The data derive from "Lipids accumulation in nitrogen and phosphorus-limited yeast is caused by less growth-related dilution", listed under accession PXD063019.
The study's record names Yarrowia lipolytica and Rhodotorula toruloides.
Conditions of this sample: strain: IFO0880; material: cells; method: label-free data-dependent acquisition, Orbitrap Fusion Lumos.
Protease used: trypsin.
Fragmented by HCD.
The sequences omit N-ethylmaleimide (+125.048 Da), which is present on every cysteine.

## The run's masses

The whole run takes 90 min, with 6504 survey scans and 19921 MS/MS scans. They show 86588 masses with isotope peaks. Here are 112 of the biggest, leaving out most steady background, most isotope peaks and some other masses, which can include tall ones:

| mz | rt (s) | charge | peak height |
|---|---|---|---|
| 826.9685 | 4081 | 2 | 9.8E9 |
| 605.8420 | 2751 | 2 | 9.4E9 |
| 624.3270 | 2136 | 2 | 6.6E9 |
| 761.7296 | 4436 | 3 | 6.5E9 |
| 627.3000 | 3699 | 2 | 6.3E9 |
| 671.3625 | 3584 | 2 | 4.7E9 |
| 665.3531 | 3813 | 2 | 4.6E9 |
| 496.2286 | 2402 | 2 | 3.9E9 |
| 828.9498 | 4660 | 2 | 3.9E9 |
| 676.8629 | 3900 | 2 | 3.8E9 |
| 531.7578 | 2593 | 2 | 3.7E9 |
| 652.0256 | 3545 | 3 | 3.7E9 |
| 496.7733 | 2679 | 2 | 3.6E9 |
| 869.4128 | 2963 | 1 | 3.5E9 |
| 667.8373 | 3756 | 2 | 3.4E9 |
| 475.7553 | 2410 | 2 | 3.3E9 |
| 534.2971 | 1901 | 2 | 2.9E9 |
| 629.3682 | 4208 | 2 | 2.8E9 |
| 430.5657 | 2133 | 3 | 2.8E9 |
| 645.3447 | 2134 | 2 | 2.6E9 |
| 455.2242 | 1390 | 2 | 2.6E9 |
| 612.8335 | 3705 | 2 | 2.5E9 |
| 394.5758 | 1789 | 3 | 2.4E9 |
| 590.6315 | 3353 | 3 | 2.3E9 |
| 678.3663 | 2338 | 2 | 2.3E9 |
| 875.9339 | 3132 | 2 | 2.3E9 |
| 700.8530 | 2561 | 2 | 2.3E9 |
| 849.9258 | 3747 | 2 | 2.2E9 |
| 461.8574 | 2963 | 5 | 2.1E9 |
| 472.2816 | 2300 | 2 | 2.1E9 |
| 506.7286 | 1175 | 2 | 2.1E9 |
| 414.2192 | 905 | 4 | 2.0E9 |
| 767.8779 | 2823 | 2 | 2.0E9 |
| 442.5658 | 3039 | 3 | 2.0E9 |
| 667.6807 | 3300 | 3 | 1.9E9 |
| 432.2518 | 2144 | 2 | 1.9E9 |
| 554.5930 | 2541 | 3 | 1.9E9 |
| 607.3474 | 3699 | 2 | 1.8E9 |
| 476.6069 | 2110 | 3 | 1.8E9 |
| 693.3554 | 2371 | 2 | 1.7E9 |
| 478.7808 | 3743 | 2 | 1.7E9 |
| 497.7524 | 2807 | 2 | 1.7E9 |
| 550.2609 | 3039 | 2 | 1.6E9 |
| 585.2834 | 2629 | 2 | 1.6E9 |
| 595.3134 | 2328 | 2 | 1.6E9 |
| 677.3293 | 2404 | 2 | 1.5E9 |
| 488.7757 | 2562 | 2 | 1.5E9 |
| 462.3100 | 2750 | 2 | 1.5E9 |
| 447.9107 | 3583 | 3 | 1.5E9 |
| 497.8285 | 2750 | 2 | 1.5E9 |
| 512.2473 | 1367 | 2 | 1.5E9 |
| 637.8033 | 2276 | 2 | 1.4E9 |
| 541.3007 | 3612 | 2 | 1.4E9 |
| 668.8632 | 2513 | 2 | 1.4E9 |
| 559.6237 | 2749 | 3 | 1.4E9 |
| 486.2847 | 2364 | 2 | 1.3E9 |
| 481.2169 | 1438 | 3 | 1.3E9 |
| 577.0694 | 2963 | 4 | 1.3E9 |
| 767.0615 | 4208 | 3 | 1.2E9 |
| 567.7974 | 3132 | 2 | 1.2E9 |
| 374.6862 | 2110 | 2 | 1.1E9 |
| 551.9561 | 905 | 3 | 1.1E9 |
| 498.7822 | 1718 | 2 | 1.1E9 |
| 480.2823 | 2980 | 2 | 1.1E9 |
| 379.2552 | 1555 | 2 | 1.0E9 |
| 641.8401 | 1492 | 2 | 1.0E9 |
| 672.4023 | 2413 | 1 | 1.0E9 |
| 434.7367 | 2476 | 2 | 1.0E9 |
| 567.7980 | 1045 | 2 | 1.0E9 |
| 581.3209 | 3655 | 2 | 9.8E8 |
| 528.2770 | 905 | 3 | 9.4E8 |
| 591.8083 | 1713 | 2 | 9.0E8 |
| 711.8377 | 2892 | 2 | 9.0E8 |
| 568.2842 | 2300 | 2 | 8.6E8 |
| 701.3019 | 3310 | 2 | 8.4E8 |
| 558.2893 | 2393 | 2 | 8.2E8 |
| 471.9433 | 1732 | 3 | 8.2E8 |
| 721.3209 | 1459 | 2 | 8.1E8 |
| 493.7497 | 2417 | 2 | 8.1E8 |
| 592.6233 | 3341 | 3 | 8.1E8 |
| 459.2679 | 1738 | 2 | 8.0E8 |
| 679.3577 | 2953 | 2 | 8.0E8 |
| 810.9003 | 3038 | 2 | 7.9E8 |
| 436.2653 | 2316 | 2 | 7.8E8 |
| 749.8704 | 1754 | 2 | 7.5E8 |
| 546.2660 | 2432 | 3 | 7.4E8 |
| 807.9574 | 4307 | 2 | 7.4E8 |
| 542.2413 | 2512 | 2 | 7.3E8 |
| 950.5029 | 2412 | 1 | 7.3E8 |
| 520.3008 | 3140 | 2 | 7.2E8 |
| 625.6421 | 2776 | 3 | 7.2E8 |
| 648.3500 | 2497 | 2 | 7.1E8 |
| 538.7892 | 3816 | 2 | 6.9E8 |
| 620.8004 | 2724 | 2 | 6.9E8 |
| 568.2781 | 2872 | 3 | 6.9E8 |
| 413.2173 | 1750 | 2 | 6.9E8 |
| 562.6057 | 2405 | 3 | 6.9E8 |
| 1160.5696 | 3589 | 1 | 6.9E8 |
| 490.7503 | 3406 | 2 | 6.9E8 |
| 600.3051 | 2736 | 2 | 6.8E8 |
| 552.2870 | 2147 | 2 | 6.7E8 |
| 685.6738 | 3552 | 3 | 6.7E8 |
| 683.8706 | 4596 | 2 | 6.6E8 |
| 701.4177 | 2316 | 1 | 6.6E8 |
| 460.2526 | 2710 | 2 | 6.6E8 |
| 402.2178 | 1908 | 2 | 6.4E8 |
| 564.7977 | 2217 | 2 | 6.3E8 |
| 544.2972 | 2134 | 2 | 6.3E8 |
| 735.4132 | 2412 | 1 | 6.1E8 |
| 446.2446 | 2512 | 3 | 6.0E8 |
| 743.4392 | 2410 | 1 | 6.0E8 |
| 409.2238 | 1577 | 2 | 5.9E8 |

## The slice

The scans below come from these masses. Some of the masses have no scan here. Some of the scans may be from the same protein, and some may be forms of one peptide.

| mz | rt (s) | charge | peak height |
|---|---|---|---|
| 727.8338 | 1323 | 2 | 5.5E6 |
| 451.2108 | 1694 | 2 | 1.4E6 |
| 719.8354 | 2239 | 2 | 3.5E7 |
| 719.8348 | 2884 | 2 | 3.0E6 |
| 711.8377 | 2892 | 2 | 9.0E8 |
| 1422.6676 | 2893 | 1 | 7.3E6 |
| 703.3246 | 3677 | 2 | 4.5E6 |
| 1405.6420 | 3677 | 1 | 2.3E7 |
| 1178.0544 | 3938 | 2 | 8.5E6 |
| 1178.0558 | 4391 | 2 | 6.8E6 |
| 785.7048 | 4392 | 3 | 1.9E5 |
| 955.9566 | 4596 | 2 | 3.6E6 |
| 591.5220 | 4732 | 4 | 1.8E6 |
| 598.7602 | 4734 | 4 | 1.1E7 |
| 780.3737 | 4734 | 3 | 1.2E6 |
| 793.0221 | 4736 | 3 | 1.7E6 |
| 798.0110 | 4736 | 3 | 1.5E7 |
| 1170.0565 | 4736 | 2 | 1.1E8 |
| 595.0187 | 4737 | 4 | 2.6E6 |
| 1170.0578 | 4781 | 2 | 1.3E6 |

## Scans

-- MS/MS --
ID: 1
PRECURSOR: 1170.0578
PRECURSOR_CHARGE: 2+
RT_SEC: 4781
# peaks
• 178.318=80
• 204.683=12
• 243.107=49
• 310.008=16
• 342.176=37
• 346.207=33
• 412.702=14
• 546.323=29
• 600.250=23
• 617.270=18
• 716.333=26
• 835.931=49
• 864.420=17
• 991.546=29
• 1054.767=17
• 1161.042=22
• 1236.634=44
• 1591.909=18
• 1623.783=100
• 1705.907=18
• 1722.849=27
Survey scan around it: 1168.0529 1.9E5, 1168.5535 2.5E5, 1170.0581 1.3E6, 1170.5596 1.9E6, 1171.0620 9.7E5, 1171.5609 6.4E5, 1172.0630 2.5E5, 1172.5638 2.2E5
Annotated peaks: 346.207 y3, 546.323 y5, 991.546 y9, 1236.634 y12, 1623.783 y17, 1722.849 y18, 243.107 b2, 342.176 b3, 617.270 b6, 716.333 b7, 600.250 b6-NH3, 1161.042 parent-H2O 2+
Top hit: NQVSGMVGGGSEGGMGQLFSLAQK
How sure: strong
Lower-ranked matches: none close

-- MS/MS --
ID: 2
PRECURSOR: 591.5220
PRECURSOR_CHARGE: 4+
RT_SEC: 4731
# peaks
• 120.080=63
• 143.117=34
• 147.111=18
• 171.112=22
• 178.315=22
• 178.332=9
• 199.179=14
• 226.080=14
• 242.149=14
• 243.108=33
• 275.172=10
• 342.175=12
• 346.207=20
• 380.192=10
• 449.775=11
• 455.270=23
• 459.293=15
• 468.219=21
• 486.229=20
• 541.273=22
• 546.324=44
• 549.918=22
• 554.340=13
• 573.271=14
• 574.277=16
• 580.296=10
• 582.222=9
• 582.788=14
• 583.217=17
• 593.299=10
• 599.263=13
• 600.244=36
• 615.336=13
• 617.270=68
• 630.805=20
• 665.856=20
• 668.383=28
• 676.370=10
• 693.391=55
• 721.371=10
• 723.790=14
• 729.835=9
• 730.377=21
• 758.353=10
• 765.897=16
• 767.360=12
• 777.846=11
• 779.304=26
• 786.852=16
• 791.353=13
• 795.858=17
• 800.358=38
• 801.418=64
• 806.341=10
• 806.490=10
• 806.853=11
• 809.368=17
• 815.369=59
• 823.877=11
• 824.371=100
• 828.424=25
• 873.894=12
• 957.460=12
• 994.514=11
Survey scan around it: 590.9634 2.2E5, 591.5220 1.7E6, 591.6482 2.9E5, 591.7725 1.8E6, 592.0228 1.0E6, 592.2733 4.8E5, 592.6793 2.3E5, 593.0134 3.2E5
Against scan 1, the neutral mass is about 23.96 Da heavier. Recurring here: that scan's b2, b3, b6, y3 and y5.
Annotated peaks: 147.111 y1, 275.172 y2, 346.207 y3, 459.293 y4, 546.324 y5, 693.391 y6, 767.360 y15 2+, 795.858 y16 2+, 824.371 y17 2+, 873.894 y18 2+, 243.108 b2, 342.175 b3, 486.229 b5, 617.270 b6, 676.370 y6-NH3, 729.835 y14-H2O 2+, 758.353 y15-H2O 2+, 786.852 y16-H2O 2+, 815.369 y17-H2O 2+, 226.080 b2-NH3, 468.219 b5-H2O, 599.263 b6-H2O, 600.244 b6-NH3, 242.149 internal-QL, 120.080 imm F
Top hit: NQVSGMVGGGSEGGMGQLFSLAQK and an aluminium ion in place of three protons (+23.958 Da), position not fixed by the fragments
How sure: strong
Lower-ranked matches: none close

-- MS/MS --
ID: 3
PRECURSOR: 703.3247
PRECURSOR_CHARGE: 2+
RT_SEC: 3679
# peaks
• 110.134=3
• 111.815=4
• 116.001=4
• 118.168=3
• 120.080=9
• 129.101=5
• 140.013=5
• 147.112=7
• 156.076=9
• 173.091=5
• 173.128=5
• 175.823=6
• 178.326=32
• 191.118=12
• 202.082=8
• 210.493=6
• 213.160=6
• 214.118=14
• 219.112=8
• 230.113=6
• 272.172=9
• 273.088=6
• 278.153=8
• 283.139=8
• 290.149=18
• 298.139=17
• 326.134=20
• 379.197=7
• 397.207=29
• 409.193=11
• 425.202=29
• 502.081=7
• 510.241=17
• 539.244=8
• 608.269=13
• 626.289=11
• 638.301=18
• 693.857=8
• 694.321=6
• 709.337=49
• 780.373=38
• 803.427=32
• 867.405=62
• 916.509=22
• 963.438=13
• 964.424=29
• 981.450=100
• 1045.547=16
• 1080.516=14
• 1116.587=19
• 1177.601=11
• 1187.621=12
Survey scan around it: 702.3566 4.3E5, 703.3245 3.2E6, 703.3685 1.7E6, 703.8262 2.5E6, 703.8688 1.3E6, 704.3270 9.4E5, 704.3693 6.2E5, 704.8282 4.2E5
Annotated peaks: 147.112 y1, 278.153 y2, 409.193 y3, 510.241 y4, 638.301 y5, 709.337 y6, 780.373 y7, 867.405 y8, 981.450 y9, 1080.516 y10, 326.134 b3, 425.202 b4, 539.244 b5, 129.101 y1-H2O, 963.438 y9-H2O, 964.424 y9-NH3, 608.269 b6-H2O, 298.139 a3, 397.207 a4, 694.321 parent-H2O 2+, 202.082 internal-NS, 214.118 internal-VN, 230.113 internal-QT
Top hit: (pyro)-QDVVNSAAQTMMK
How sure: very strong
Lower-ranked matches: none close
Another precursor seems to contribute: AFAAELTTSELPR (2+), giving 219.112 b2, 272.172 y2, 290.149 b3, 803.427 y7, 916.509 y8, 1045.547 y9, 1116.587 y10, 1187.621 y11

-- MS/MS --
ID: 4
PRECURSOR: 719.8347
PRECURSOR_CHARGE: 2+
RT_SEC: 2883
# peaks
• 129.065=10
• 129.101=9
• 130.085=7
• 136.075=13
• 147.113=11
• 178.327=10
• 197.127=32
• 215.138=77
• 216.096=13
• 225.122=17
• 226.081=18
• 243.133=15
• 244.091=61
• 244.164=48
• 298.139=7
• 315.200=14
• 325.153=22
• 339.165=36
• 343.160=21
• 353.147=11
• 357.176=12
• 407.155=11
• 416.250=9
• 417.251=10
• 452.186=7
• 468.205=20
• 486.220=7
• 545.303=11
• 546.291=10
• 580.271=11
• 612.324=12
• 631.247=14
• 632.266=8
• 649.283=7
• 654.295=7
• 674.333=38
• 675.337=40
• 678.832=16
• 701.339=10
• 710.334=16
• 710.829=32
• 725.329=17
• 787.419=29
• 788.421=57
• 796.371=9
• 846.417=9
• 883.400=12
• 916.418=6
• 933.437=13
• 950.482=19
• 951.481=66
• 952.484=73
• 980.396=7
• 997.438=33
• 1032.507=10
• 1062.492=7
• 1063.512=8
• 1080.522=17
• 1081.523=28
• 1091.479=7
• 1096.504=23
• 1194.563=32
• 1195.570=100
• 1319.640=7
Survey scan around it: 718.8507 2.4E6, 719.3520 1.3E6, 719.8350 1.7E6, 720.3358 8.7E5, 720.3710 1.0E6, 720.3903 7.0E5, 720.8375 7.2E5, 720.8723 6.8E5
Annotated peaks: 147.113 y1, 654.295 y5, 725.329 y6, 796.371 y7, 883.400 y8, 997.438 y9, 1096.504 y10, 1195.570 y11, 244.091 b2, 343.160 b3, 129.101 y1-H2O, 130.085 y1-NH3, 933.437 y9-CH4SO, 1032.507 y10-CH4SO, 226.081 b2-H2O, 325.153 b3-H2O, 216.096 a2, 710.829 parent-H2O 2+
Top hit: QDVVNSAAQTM(ox)MK
How sure: weak
Lower-ranked matches: QDVVNSAAQTMM(ox)K, weak
Too few site-determining ions to place the modification firmly.
Another precursor seems to contribute: EINEYIEETAPK (2+), giving 243.133 b2, 244.164 y2, 315.200 y3, 357.176 b3, 416.250 y4, 486.220 b4, 649.283 b5, 674.333 y6, 787.419 y7, 950.482 y8

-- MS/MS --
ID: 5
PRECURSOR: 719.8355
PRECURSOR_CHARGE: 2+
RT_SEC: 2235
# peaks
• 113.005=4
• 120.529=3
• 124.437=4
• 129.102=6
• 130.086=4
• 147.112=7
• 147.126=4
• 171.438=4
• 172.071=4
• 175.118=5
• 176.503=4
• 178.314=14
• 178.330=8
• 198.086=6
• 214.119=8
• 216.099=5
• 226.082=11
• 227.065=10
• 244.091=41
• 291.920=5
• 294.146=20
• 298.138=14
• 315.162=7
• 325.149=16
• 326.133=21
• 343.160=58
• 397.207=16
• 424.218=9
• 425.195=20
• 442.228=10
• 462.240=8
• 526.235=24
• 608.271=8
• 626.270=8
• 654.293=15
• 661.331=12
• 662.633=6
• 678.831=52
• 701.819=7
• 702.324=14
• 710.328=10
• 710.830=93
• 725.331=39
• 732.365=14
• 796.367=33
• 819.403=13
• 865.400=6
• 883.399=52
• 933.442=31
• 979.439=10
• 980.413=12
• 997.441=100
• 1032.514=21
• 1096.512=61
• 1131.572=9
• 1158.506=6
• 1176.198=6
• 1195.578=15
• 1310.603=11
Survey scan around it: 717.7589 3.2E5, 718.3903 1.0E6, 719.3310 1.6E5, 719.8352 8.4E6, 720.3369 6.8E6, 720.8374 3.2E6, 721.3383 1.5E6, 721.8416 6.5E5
Annotated peaks: 147.112 y1, 294.146 y2, 526.235 y4, 654.293 y5, 725.331 y6, 796.367 y7, 883.399 y8, 997.441 y9, 1096.512 y10, 1195.578 y11, 1310.603 y12, 244.091 b2, 343.160 b3, 442.228 b4, 129.102 y1-H2O, 130.086 y1-NH3, 462.240 y4-CH4SO, 661.331 y6-CH4SO, 732.365 y7-CH4SO, 819.403 y8-CH4SO, 933.442 y9-CH4SO, 979.439 y9-H2O, 980.413 y9-NH3, 1032.514 y10-CH4SO, 1131.572 y11-CH4SO, 226.082 b2-H2O, 227.065 b2-NH3, 325.149 b3-H2O, 326.133 b3-NH3, 424.218 b4-H2O, 626.270 b6-NH3, 216.099 a2, 315.162 a3, 710.830 parent-H2O 2+, 214.119 internal-VN
Top hit: QDVVNSAAQTMM(ox)K
How sure: strong
Lower-ranked matches: none close

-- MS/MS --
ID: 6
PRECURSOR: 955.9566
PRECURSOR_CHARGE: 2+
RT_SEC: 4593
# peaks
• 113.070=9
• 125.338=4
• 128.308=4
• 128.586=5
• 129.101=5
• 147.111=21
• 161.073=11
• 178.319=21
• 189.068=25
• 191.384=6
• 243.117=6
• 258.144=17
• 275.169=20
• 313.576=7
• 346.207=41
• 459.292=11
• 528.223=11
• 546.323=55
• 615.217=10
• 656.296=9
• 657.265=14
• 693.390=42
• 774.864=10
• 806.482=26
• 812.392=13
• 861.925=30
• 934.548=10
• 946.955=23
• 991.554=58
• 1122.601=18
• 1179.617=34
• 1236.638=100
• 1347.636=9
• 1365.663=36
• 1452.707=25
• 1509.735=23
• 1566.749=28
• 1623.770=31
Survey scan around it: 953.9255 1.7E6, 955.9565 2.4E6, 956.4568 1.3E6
Relative to scan 1, the neutral mass is about 428.20 Da lighter. Shared peaks include that scan's y3, y5, y9, y12 and y17. Moved by the same mass: scan 1's b6 to 189.068 (b2 here).
Annotated peaks: 147.111 y1, 275.169 y2, 346.207 y3, 459.292 y4, 546.323 y5, 693.390 y6, 806.482 y7, 991.554 y9, 1122.601 y10, 1179.617 y11, 1236.638 y12, 1365.663 y13, 1452.707 y14, 1509.735 y15, 1566.749 y16, 1623.770 y17, 812.392 y17 2+, 861.925 y18 2+, 189.068 b2, 129.101 y1-H2O, 258.144 y2-NH3, 528.223 b7-H2O, 657.265 b8-H2O, 161.073 a2, 946.955 parent-H2O 2+
Top hit: GMVGGGSEGGMGQLFSLAQK
How sure: very strong
Lower-ranked matches: none close

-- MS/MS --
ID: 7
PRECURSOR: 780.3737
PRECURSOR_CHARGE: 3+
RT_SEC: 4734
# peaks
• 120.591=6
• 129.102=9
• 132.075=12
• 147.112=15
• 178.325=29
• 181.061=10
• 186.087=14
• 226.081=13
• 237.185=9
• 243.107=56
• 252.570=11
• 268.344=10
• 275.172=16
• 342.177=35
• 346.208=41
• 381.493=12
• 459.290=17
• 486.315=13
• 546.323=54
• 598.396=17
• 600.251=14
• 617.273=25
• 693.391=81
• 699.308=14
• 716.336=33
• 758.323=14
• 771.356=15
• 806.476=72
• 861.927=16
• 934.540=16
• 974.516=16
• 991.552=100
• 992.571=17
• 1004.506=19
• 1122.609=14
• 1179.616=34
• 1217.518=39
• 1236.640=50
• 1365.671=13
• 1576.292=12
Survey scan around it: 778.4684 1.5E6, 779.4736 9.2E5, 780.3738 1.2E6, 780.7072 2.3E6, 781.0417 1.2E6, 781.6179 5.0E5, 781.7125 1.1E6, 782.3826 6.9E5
The same neutral mass as scan 1, at another charge. The peaks in common include that scan's b2, b3, b6, b7, y3, y5, y9 and y12.
Annotated peaks: 147.112 y1, 275.172 y2, 346.208 y3, 459.290 y4, 546.323 y5, 693.391 y6, 806.476 y7, 934.540 y8, 991.552 y9, 1122.609 y10, 1179.616 y11, 1236.640 y12, 1365.671 y13, 861.927 y18 2+, 243.107 b2, 342.177 b3, 617.273 b6, 716.336 b7, 1217.518 b14, 129.102 y1-H2O, 974.516 y9-NH3, 226.081 b2-NH3, 600.251 b6-NH3, 699.308 b7-NH3, 186.087 internal-GQ
Top hit: NQVSGMVGGGSEGGMGQLFSLAQK
How sure: very strong
Lower-ranked matches: none close

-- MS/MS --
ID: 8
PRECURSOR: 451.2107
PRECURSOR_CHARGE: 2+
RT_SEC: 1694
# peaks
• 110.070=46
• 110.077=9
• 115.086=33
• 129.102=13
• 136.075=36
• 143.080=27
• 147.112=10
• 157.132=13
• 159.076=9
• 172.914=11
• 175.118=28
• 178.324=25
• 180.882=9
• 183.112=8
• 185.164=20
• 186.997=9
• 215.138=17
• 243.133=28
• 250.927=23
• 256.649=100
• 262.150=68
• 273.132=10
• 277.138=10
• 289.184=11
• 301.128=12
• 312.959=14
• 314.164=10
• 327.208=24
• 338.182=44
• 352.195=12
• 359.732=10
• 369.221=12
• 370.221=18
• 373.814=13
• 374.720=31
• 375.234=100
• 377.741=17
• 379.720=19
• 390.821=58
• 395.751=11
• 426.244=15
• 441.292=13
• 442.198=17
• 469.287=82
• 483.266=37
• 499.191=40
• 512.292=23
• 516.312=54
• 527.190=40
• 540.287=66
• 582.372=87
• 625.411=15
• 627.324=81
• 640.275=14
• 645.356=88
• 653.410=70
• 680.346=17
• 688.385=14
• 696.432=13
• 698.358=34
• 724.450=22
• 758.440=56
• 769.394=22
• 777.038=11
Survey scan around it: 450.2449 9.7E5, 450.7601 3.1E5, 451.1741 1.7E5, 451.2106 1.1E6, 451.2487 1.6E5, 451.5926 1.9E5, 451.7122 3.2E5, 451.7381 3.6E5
Annotated peaks: 175.118 y1, 262.150 y2, 375.234 y3, 512.292 y4, 256.649 y4 2+, 338.182 y5 2+, 527.190 b4, 640.275 b5, 499.191 a4, 110.070 imm H, 136.075 imm Y
Top hit: (pyro)-QDYHLSR
How sure: moderate
Lower-ranked matches: none close
Another precursor seems to contribute: RAAAVLAASGGGPPR (3+), giving 369.221 y3, 370.221 b4, 426.244 y4, 469.287 b5, 483.266 y5, 540.287 y6, 582.372 b6, 653.410 b7, 698.358 y8, 769.394 y9

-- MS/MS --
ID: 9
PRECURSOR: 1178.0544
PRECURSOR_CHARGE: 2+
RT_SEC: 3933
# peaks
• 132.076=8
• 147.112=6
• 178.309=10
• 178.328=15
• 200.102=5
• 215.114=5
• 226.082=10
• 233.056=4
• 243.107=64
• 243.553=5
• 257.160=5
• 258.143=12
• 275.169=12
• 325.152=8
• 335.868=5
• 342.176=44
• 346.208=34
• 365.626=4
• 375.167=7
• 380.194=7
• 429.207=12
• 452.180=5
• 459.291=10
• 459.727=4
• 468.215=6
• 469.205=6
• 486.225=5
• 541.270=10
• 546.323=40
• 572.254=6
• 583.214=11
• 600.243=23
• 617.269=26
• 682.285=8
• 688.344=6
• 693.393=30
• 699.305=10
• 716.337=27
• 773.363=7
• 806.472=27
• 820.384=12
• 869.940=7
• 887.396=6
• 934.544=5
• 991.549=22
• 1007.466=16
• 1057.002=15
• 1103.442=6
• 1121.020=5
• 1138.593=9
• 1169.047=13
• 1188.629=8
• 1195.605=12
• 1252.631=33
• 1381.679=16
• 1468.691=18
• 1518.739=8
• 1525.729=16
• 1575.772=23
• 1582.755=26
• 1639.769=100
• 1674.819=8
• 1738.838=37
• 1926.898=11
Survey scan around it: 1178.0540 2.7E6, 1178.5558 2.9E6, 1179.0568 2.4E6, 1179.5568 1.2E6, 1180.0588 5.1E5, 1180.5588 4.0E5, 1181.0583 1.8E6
Compared with scan 1, this peptide measures about 15.99 Da heavier. Shared peaks include scan 1's b2, b3, b6, b7, y3, y5 and y9. Shifted by that mass: scan 1's y12 to 1252.631, y17 to 1639.769, y18 to 1738.838.
Annotated peaks: 147.112 y1, 275.169 y2, 346.208 y3, 459.291 y4, 546.323 y5, 693.393 y6, 806.472 y7, 934.544 y8, 991.549 y9, 1138.593 y10, 1195.605 y11, 1252.631 y12, 1381.679 y13, 1468.691 y14, 1525.729 y15, 1582.755 y16, 1639.769 y17, 820.384 y17 2+, 1738.838 y18, 1926.898 y20, 1007.466 y21 2+, 1057.002 y22 2+, 1121.020 y23 2+, 243.107 b2, 342.176 b3, 429.207 b4, 486.225 b5, 617.269 b6, 716.337 b7, 773.363 b8, 887.396 b10, 257.160 y2-H2O, 258.143 y2-NH3, 1188.629 y12-CH4SO, 1575.772 y17-CH4SO, 226.082 b2-NH3, 325.152 b3-NH3, 468.215 b5-H2O, 469.205 b5-NH3, 600.243 b6-NH3, 699.305 b7-NH3, 215.114 a2, 688.344 a7, 1169.047 parent-H2O 2+, 200.102 internal-AQ, 375.167 internal-VSGM
Top hit: NQVSGMVGGGSEGGM(ox)GQLFSLAQK
How sure: very strong
Lower-ranked matches: none close

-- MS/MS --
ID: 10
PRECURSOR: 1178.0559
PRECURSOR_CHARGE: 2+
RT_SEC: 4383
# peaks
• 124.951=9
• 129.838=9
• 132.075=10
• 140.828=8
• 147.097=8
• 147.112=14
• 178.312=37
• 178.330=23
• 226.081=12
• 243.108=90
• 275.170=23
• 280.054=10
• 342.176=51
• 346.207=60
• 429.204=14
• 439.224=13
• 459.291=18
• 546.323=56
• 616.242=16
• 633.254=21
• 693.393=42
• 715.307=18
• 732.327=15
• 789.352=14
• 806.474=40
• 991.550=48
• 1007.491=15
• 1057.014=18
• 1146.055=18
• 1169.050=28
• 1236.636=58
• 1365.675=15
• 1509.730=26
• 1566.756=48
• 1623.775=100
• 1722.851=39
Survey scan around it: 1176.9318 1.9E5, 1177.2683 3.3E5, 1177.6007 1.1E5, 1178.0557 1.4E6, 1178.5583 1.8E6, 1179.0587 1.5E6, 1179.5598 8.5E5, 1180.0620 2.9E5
The same precursor as scan 9, but 8 min later. A modification may sit on another residue here, which would move the fragments between the two sites. Recurring here: that scan's y2, y3, y4, y5, y6, y7, y9 and y22 2+.
Annotated peaks: 147.112 y1, 275.170 y2, 346.207 y3, 459.291 y4, 546.323 y5, 693.393 y6, 806.474 y7, 991.550 y9, 1236.636 y12, 1365.675 y13, 1509.730 y15, 1566.756 y16, 1623.775 y17, 1722.851 y18, 1057.014 y22 2+, 243.108 b2, 342.176 b3, 429.204 b4, 633.254 b6, 732.327 b7, 789.352 b8, 226.081 b2-NH3, 616.242 b6-NH3, 715.307 b7-NH3, 1146.055 parent-CH4SO 2+, 1169.050 parent-H2O 2+
Top hit: NQVSGM(ox)VGGGSEGGMGQLFSLAQK
How sure: very strong
Lower-ranked matches: none close

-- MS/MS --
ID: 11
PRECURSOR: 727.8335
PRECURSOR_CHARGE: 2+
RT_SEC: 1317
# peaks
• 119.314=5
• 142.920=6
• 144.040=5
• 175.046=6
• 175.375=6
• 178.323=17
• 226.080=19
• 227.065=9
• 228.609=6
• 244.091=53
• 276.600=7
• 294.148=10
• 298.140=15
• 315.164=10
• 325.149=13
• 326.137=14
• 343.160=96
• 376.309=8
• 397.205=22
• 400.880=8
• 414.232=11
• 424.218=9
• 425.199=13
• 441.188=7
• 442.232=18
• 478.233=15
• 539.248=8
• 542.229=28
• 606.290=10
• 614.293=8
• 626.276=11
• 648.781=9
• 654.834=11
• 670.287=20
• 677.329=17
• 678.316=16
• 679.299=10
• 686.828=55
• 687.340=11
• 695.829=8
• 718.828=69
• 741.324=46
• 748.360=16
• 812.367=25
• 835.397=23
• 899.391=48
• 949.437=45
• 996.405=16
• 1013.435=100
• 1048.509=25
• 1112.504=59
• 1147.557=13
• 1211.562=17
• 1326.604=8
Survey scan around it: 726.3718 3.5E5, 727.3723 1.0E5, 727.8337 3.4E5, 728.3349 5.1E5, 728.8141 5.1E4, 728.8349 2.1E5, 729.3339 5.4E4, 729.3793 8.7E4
Against scan 5, this peptide measures about 16.00 Da heavier. Recurring here: scan 5's b2, b3, b4 and y2. Shifted by that mass: scan 5's y4 to 542.229, y5 to 670.287, y6 to 741.324, y7 to 812.367, y8 to 899.391.
Annotated peaks: 294.148 y2, 542.229 y4, 670.287 y5, 741.324 y6, 812.367 y7, 899.391 y8, 1013.435 y9, 1112.504 y10, 1211.562 y11, 606.290 y11 2+, 1326.604 y12, 244.091 b2, 343.160 b3, 442.232 b4, 478.233 y4-CH4SO, 677.329 y6-CH4SO, 748.360 y7-CH4SO, 835.397 y8-CH4SO, 949.437 y9-CH4SO, 996.405 y9-NH3, 1048.509 y10-CH4SO, 226.080 b2-H2O, 227.065 b2-NH3, 325.149 b3-H2O, 326.137 b3-NH3, 424.218 b4-H2O, 425.199 b4-NH3, 539.248 b5-NH3, 626.276 b6-NH3, 315.164 a3, 414.232 a4, 695.829 parent-CH4SO 2+, 718.828 parent-H2O 2+
Top hit: QDVVNSAAQTM(ox)M(ox)K
How sure: very strong
Lower-ranked matches: none close

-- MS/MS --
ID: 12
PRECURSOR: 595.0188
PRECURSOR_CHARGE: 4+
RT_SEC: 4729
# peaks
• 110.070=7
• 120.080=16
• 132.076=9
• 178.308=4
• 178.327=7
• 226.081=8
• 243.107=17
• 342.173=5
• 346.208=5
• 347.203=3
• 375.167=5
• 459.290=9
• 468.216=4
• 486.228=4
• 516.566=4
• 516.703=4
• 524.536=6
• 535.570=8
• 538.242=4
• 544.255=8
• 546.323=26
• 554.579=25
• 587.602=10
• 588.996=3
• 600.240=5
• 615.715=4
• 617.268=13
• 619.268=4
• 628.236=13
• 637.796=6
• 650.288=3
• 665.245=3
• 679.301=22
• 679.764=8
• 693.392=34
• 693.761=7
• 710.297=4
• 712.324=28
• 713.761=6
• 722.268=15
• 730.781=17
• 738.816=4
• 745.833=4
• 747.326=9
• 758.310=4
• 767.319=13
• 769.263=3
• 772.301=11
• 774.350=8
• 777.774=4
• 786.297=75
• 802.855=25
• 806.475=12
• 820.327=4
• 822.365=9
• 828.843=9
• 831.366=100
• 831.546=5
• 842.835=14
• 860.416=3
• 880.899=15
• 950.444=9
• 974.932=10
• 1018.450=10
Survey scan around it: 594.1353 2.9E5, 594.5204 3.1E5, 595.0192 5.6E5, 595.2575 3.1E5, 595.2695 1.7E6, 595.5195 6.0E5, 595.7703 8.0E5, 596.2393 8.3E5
Against scan 1, this peptide measures about 37.95 Da heavier. Shared peaks include scan 1's b2, b3, b6, y3 and y5.
Annotated peaks: 346.208 y3, 459.290 y4, 546.323 y5, 693.392 y6, 347.203 y6 2+, 806.475 y7, 745.833 y14 2+, 774.350 y15 2+, 802.855 y16 2+, 831.366 y17 2+, 880.899 y18 2+, 974.932 y20 2+, 1018.450 y21 2+, 243.107 b2, 342.173 b3, 486.228 b5, 617.268 b6, 822.365 y17-H2O 2+, 226.081 b2-NH3, 468.216 b5-H2O, 600.240 b6-NH3, 375.167 internal-VSGM, 120.080 imm F
Top hit: NQVSGMVGGGSEGGMGQLFSLAQK with a calcium ion in place of two protons (+37.947 Da) (unlocalised)
How sure: strong
Lower-ranked matches: none close

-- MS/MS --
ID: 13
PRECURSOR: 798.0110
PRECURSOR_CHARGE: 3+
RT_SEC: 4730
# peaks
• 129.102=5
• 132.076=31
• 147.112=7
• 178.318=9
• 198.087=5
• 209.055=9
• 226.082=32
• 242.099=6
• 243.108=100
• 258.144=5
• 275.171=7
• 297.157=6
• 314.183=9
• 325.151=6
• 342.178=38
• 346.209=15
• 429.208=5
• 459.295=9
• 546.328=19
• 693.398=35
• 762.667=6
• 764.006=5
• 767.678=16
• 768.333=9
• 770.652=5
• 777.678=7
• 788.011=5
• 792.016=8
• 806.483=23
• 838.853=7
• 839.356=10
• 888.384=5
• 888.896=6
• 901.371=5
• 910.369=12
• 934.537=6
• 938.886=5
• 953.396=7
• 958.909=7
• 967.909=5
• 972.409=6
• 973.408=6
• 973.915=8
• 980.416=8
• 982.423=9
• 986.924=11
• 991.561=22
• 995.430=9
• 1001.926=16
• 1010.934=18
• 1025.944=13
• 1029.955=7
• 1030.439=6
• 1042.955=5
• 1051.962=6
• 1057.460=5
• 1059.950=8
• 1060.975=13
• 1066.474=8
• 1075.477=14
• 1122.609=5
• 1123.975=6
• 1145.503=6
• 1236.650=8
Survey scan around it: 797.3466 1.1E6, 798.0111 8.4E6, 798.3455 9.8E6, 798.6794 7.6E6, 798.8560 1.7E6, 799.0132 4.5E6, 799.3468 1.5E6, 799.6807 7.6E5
Relative to scan 1, this peptide measures about 52.91 Da heavier. Shared peaks include scan 1's b2, b3, y3, y5, y9 and y12.
Annotated peaks: 147.112 y1, 275.171 y2, 346.209 y3, 459.295 y4, 546.328 y5, 693.398 y6, 806.483 y7, 934.537 y8, 991.561 y9, 1122.609 y10, 1236.650 y12, 838.853 y17 2+, 888.384 y18 2+, 982.423 y20 2+, 1025.944 y21 2+, 1075.477 y22 2+, 243.108 b2, 342.178 b3, 429.208 b4, 129.102 y1-H2O, 258.144 y2-NH3, 973.408 y20-H2O 2+, 973.915 y20-NH3 2+, 1066.474 y22-H2O 2+, 226.082 b2-NH3, 325.151 b3-NH3, 314.183 a3, 792.016 parent-H2O 3+, 839.356 y17 2+ M+1
Top hit: NQVSGMVGGGSEGGMGQLFSLAQK with an iron(III) ion in place of three protons (+52.911 Da); the site is not settled
How sure: strong
Lower-ranked matches: none close

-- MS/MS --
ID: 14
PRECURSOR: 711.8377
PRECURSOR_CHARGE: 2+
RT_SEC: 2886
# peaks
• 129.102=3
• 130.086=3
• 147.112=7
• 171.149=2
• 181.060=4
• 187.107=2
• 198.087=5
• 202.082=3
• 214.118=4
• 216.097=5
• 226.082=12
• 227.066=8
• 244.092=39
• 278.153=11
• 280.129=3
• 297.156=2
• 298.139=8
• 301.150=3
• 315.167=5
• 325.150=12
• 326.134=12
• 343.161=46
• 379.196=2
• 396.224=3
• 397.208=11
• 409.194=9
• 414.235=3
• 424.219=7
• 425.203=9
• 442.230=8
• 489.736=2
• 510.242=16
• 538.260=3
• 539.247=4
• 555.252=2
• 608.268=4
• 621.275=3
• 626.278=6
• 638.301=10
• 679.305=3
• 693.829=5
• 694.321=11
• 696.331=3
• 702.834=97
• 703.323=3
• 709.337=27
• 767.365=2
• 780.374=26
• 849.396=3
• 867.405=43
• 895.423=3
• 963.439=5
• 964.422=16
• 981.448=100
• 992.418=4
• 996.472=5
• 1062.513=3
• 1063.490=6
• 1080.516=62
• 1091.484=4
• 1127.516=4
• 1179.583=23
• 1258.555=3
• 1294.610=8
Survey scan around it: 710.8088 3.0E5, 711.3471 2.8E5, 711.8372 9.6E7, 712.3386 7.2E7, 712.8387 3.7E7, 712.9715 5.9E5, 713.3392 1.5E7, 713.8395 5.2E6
Compared with scan 5, this peptide measures about 16.00 Da lighter. Recurring here: that scan's b2, b3, b4 and y1. Moved by the same mass: scan 5's y2 to 278.153, y4 to 510.242, y5 to 638.301, y6 to 709.337, y7 to 780.374.
Annotated peaks: 147.112 y1, 278.153 y2, 409.194 y3, 510.242 y4, 638.301 y5, 709.337 y6, 780.374 y7, 867.405 y8, 981.448 y9, 1080.516 y10, 1179.583 y11, 1294.610 y12, 244.092 b2, 343.161 b3, 442.230 b4, 129.102 y1-H2O, 130.086 y1-NH3, 621.275 y5-NH3, 849.396 y8-H2O, 963.439 y9-H2O, 964.422 y9-NH3, 1062.513 y10-H2O, 1063.490 y10-NH3, 226.082 b2-H2O, 227.066 b2-NH3, 325.150 b3-H2O, 326.134 b3-NH3, 424.219 b4-H2O, 425.203 b4-NH3, 538.260 b5-H2O, 539.247 b5-NH3, 626.278 b6-NH3, 696.331 b7-H2O, 767.365 b8-H2O, 895.423 b9-H2O, 996.472 b10-H2O, 1127.516 b11-H2O, 1258.555 b12-H2O, 216.097 a2, 315.167 a3, 414.235 a4, 702.834 parent-H2O 2+, 703.323 parent-NH3 2+, 202.082 internal-NS, 214.118 internal-VN, 301.150 internal-VNS
Top hit: QDVVNSAAQTMMK
How sure: very strong
Lower-ranked matches: none close

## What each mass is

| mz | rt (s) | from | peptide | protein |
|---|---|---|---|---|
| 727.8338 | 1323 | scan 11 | QDVVNSAAQTM(ox)M(ox)K | RHTO0S28e01530g1_1 (A0A061BRF8) |
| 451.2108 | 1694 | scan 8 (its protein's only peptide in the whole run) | (pyro)-QDYHLSR (uncertain) | Anaphase-promoting complex subunit 5 (A0A0K3CC12), if the peptide is right (rests on one peptide) |
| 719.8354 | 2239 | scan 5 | QDVVNSAAQTMM(ox)K | RHTO0S28e01530g1_1 (A0A061BRF8) |
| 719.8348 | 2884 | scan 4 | QDVVNSAAQTM(ox)MK (site uncertain) | RHTO0S28e01530g1_1 (A0A061BRF8) |
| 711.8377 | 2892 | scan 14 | QDVVNSAAQTMMK | RHTO0S28e01530g1_1 (A0A061BRF8) |
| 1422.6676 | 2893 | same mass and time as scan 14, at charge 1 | QDVVNSAAQTMMK | RHTO0S28e01530g1_1 (A0A061BRF8) |
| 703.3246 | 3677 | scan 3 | (pyro)-QDVVNSAAQTMMK | RHTO0S28e01530g1_1 (A0A061BRF8) |
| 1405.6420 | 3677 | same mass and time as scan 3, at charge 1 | (pyro)-QDVVNSAAQTMMK | RHTO0S28e01530g1_1 (A0A061BRF8) |
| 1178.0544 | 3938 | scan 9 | NQVSGMVGGGSEGGM(ox)GQLFSLAQK | RHTO0S28e01530g1_1 (A0A061BRF8) |
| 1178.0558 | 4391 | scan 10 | NQVSGM(ox)VGGGSEGGMGQLFSLAQK | RHTO0S28e01530g1_1 (A0A061BRF8) |
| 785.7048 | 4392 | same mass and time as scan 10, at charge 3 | NQVSGM(ox)VGGGSEGGMGQLFSLAQK | RHTO0S28e01530g1_1 (A0A061BRF8) |
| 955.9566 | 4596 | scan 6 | GMVGGGSEGGMGQLFSLAQK | RHTO0S28e01530g1_1 (A0A061BRF8) |
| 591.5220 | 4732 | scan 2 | NQVSGMVGGGSEGGMGQLFSLAQK and an aluminium ion in place of three protons (+23.958 Da), position not fixed by the fragments | RHTO0S28e01530g1_1 (A0A061BRF8) |
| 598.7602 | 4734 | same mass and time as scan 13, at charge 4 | NQVSGMVGGGSEGGMGQLFSLAQK, carrying an iron(III) ion in place of three protons (+52.911 Da) at an undetermined site | RHTO0S28e01530g1_1 (A0A061BRF8) |
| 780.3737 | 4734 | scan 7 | NQVSGMVGGGSEGGMGQLFSLAQK | RHTO0S28e01530g1_1 (A0A061BRF8) |
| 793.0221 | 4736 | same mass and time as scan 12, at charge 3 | NQVSGMVGGGSEGGMGQLFSLAQK + a calcium ion in place of two protons (+37.947 Da) (site open) | RHTO0S28e01530g1_1 (A0A061BRF8) |
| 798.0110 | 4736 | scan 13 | NQVSGMVGGGSEGGMGQLFSLAQK + an iron(III) ion in place of three protons (+52.911 Da) (site open) | RHTO0S28e01530g1_1 (A0A061BRF8) |
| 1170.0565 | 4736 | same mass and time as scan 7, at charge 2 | NQVSGMVGGGSEGGMGQLFSLAQK | RHTO0S28e01530g1_1 (A0A061BRF8) |
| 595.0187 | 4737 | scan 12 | NQVSGMVGGGSEGGMGQLFSLAQK with a calcium ion in place of two protons (+37.947 Da); the site is not settled | RHTO0S28e01530g1_1 (A0A061BRF8) |
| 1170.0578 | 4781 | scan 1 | NQVSGMVGGGSEGGMGQLFSLAQK | RHTO0S28e01530g1_1 (A0A061BRF8) |

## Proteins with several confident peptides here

- Scans 1, 2, 3, 4, 5, 6, 7, 9, 10, 11, 12, 13 and 14: 3 peptides of RHTO0S28e01530g1_1 (RHTO0S_28e01530g, A0A061BRF8). These scans cover residues 222-234 and 239-262 of its 264 residues.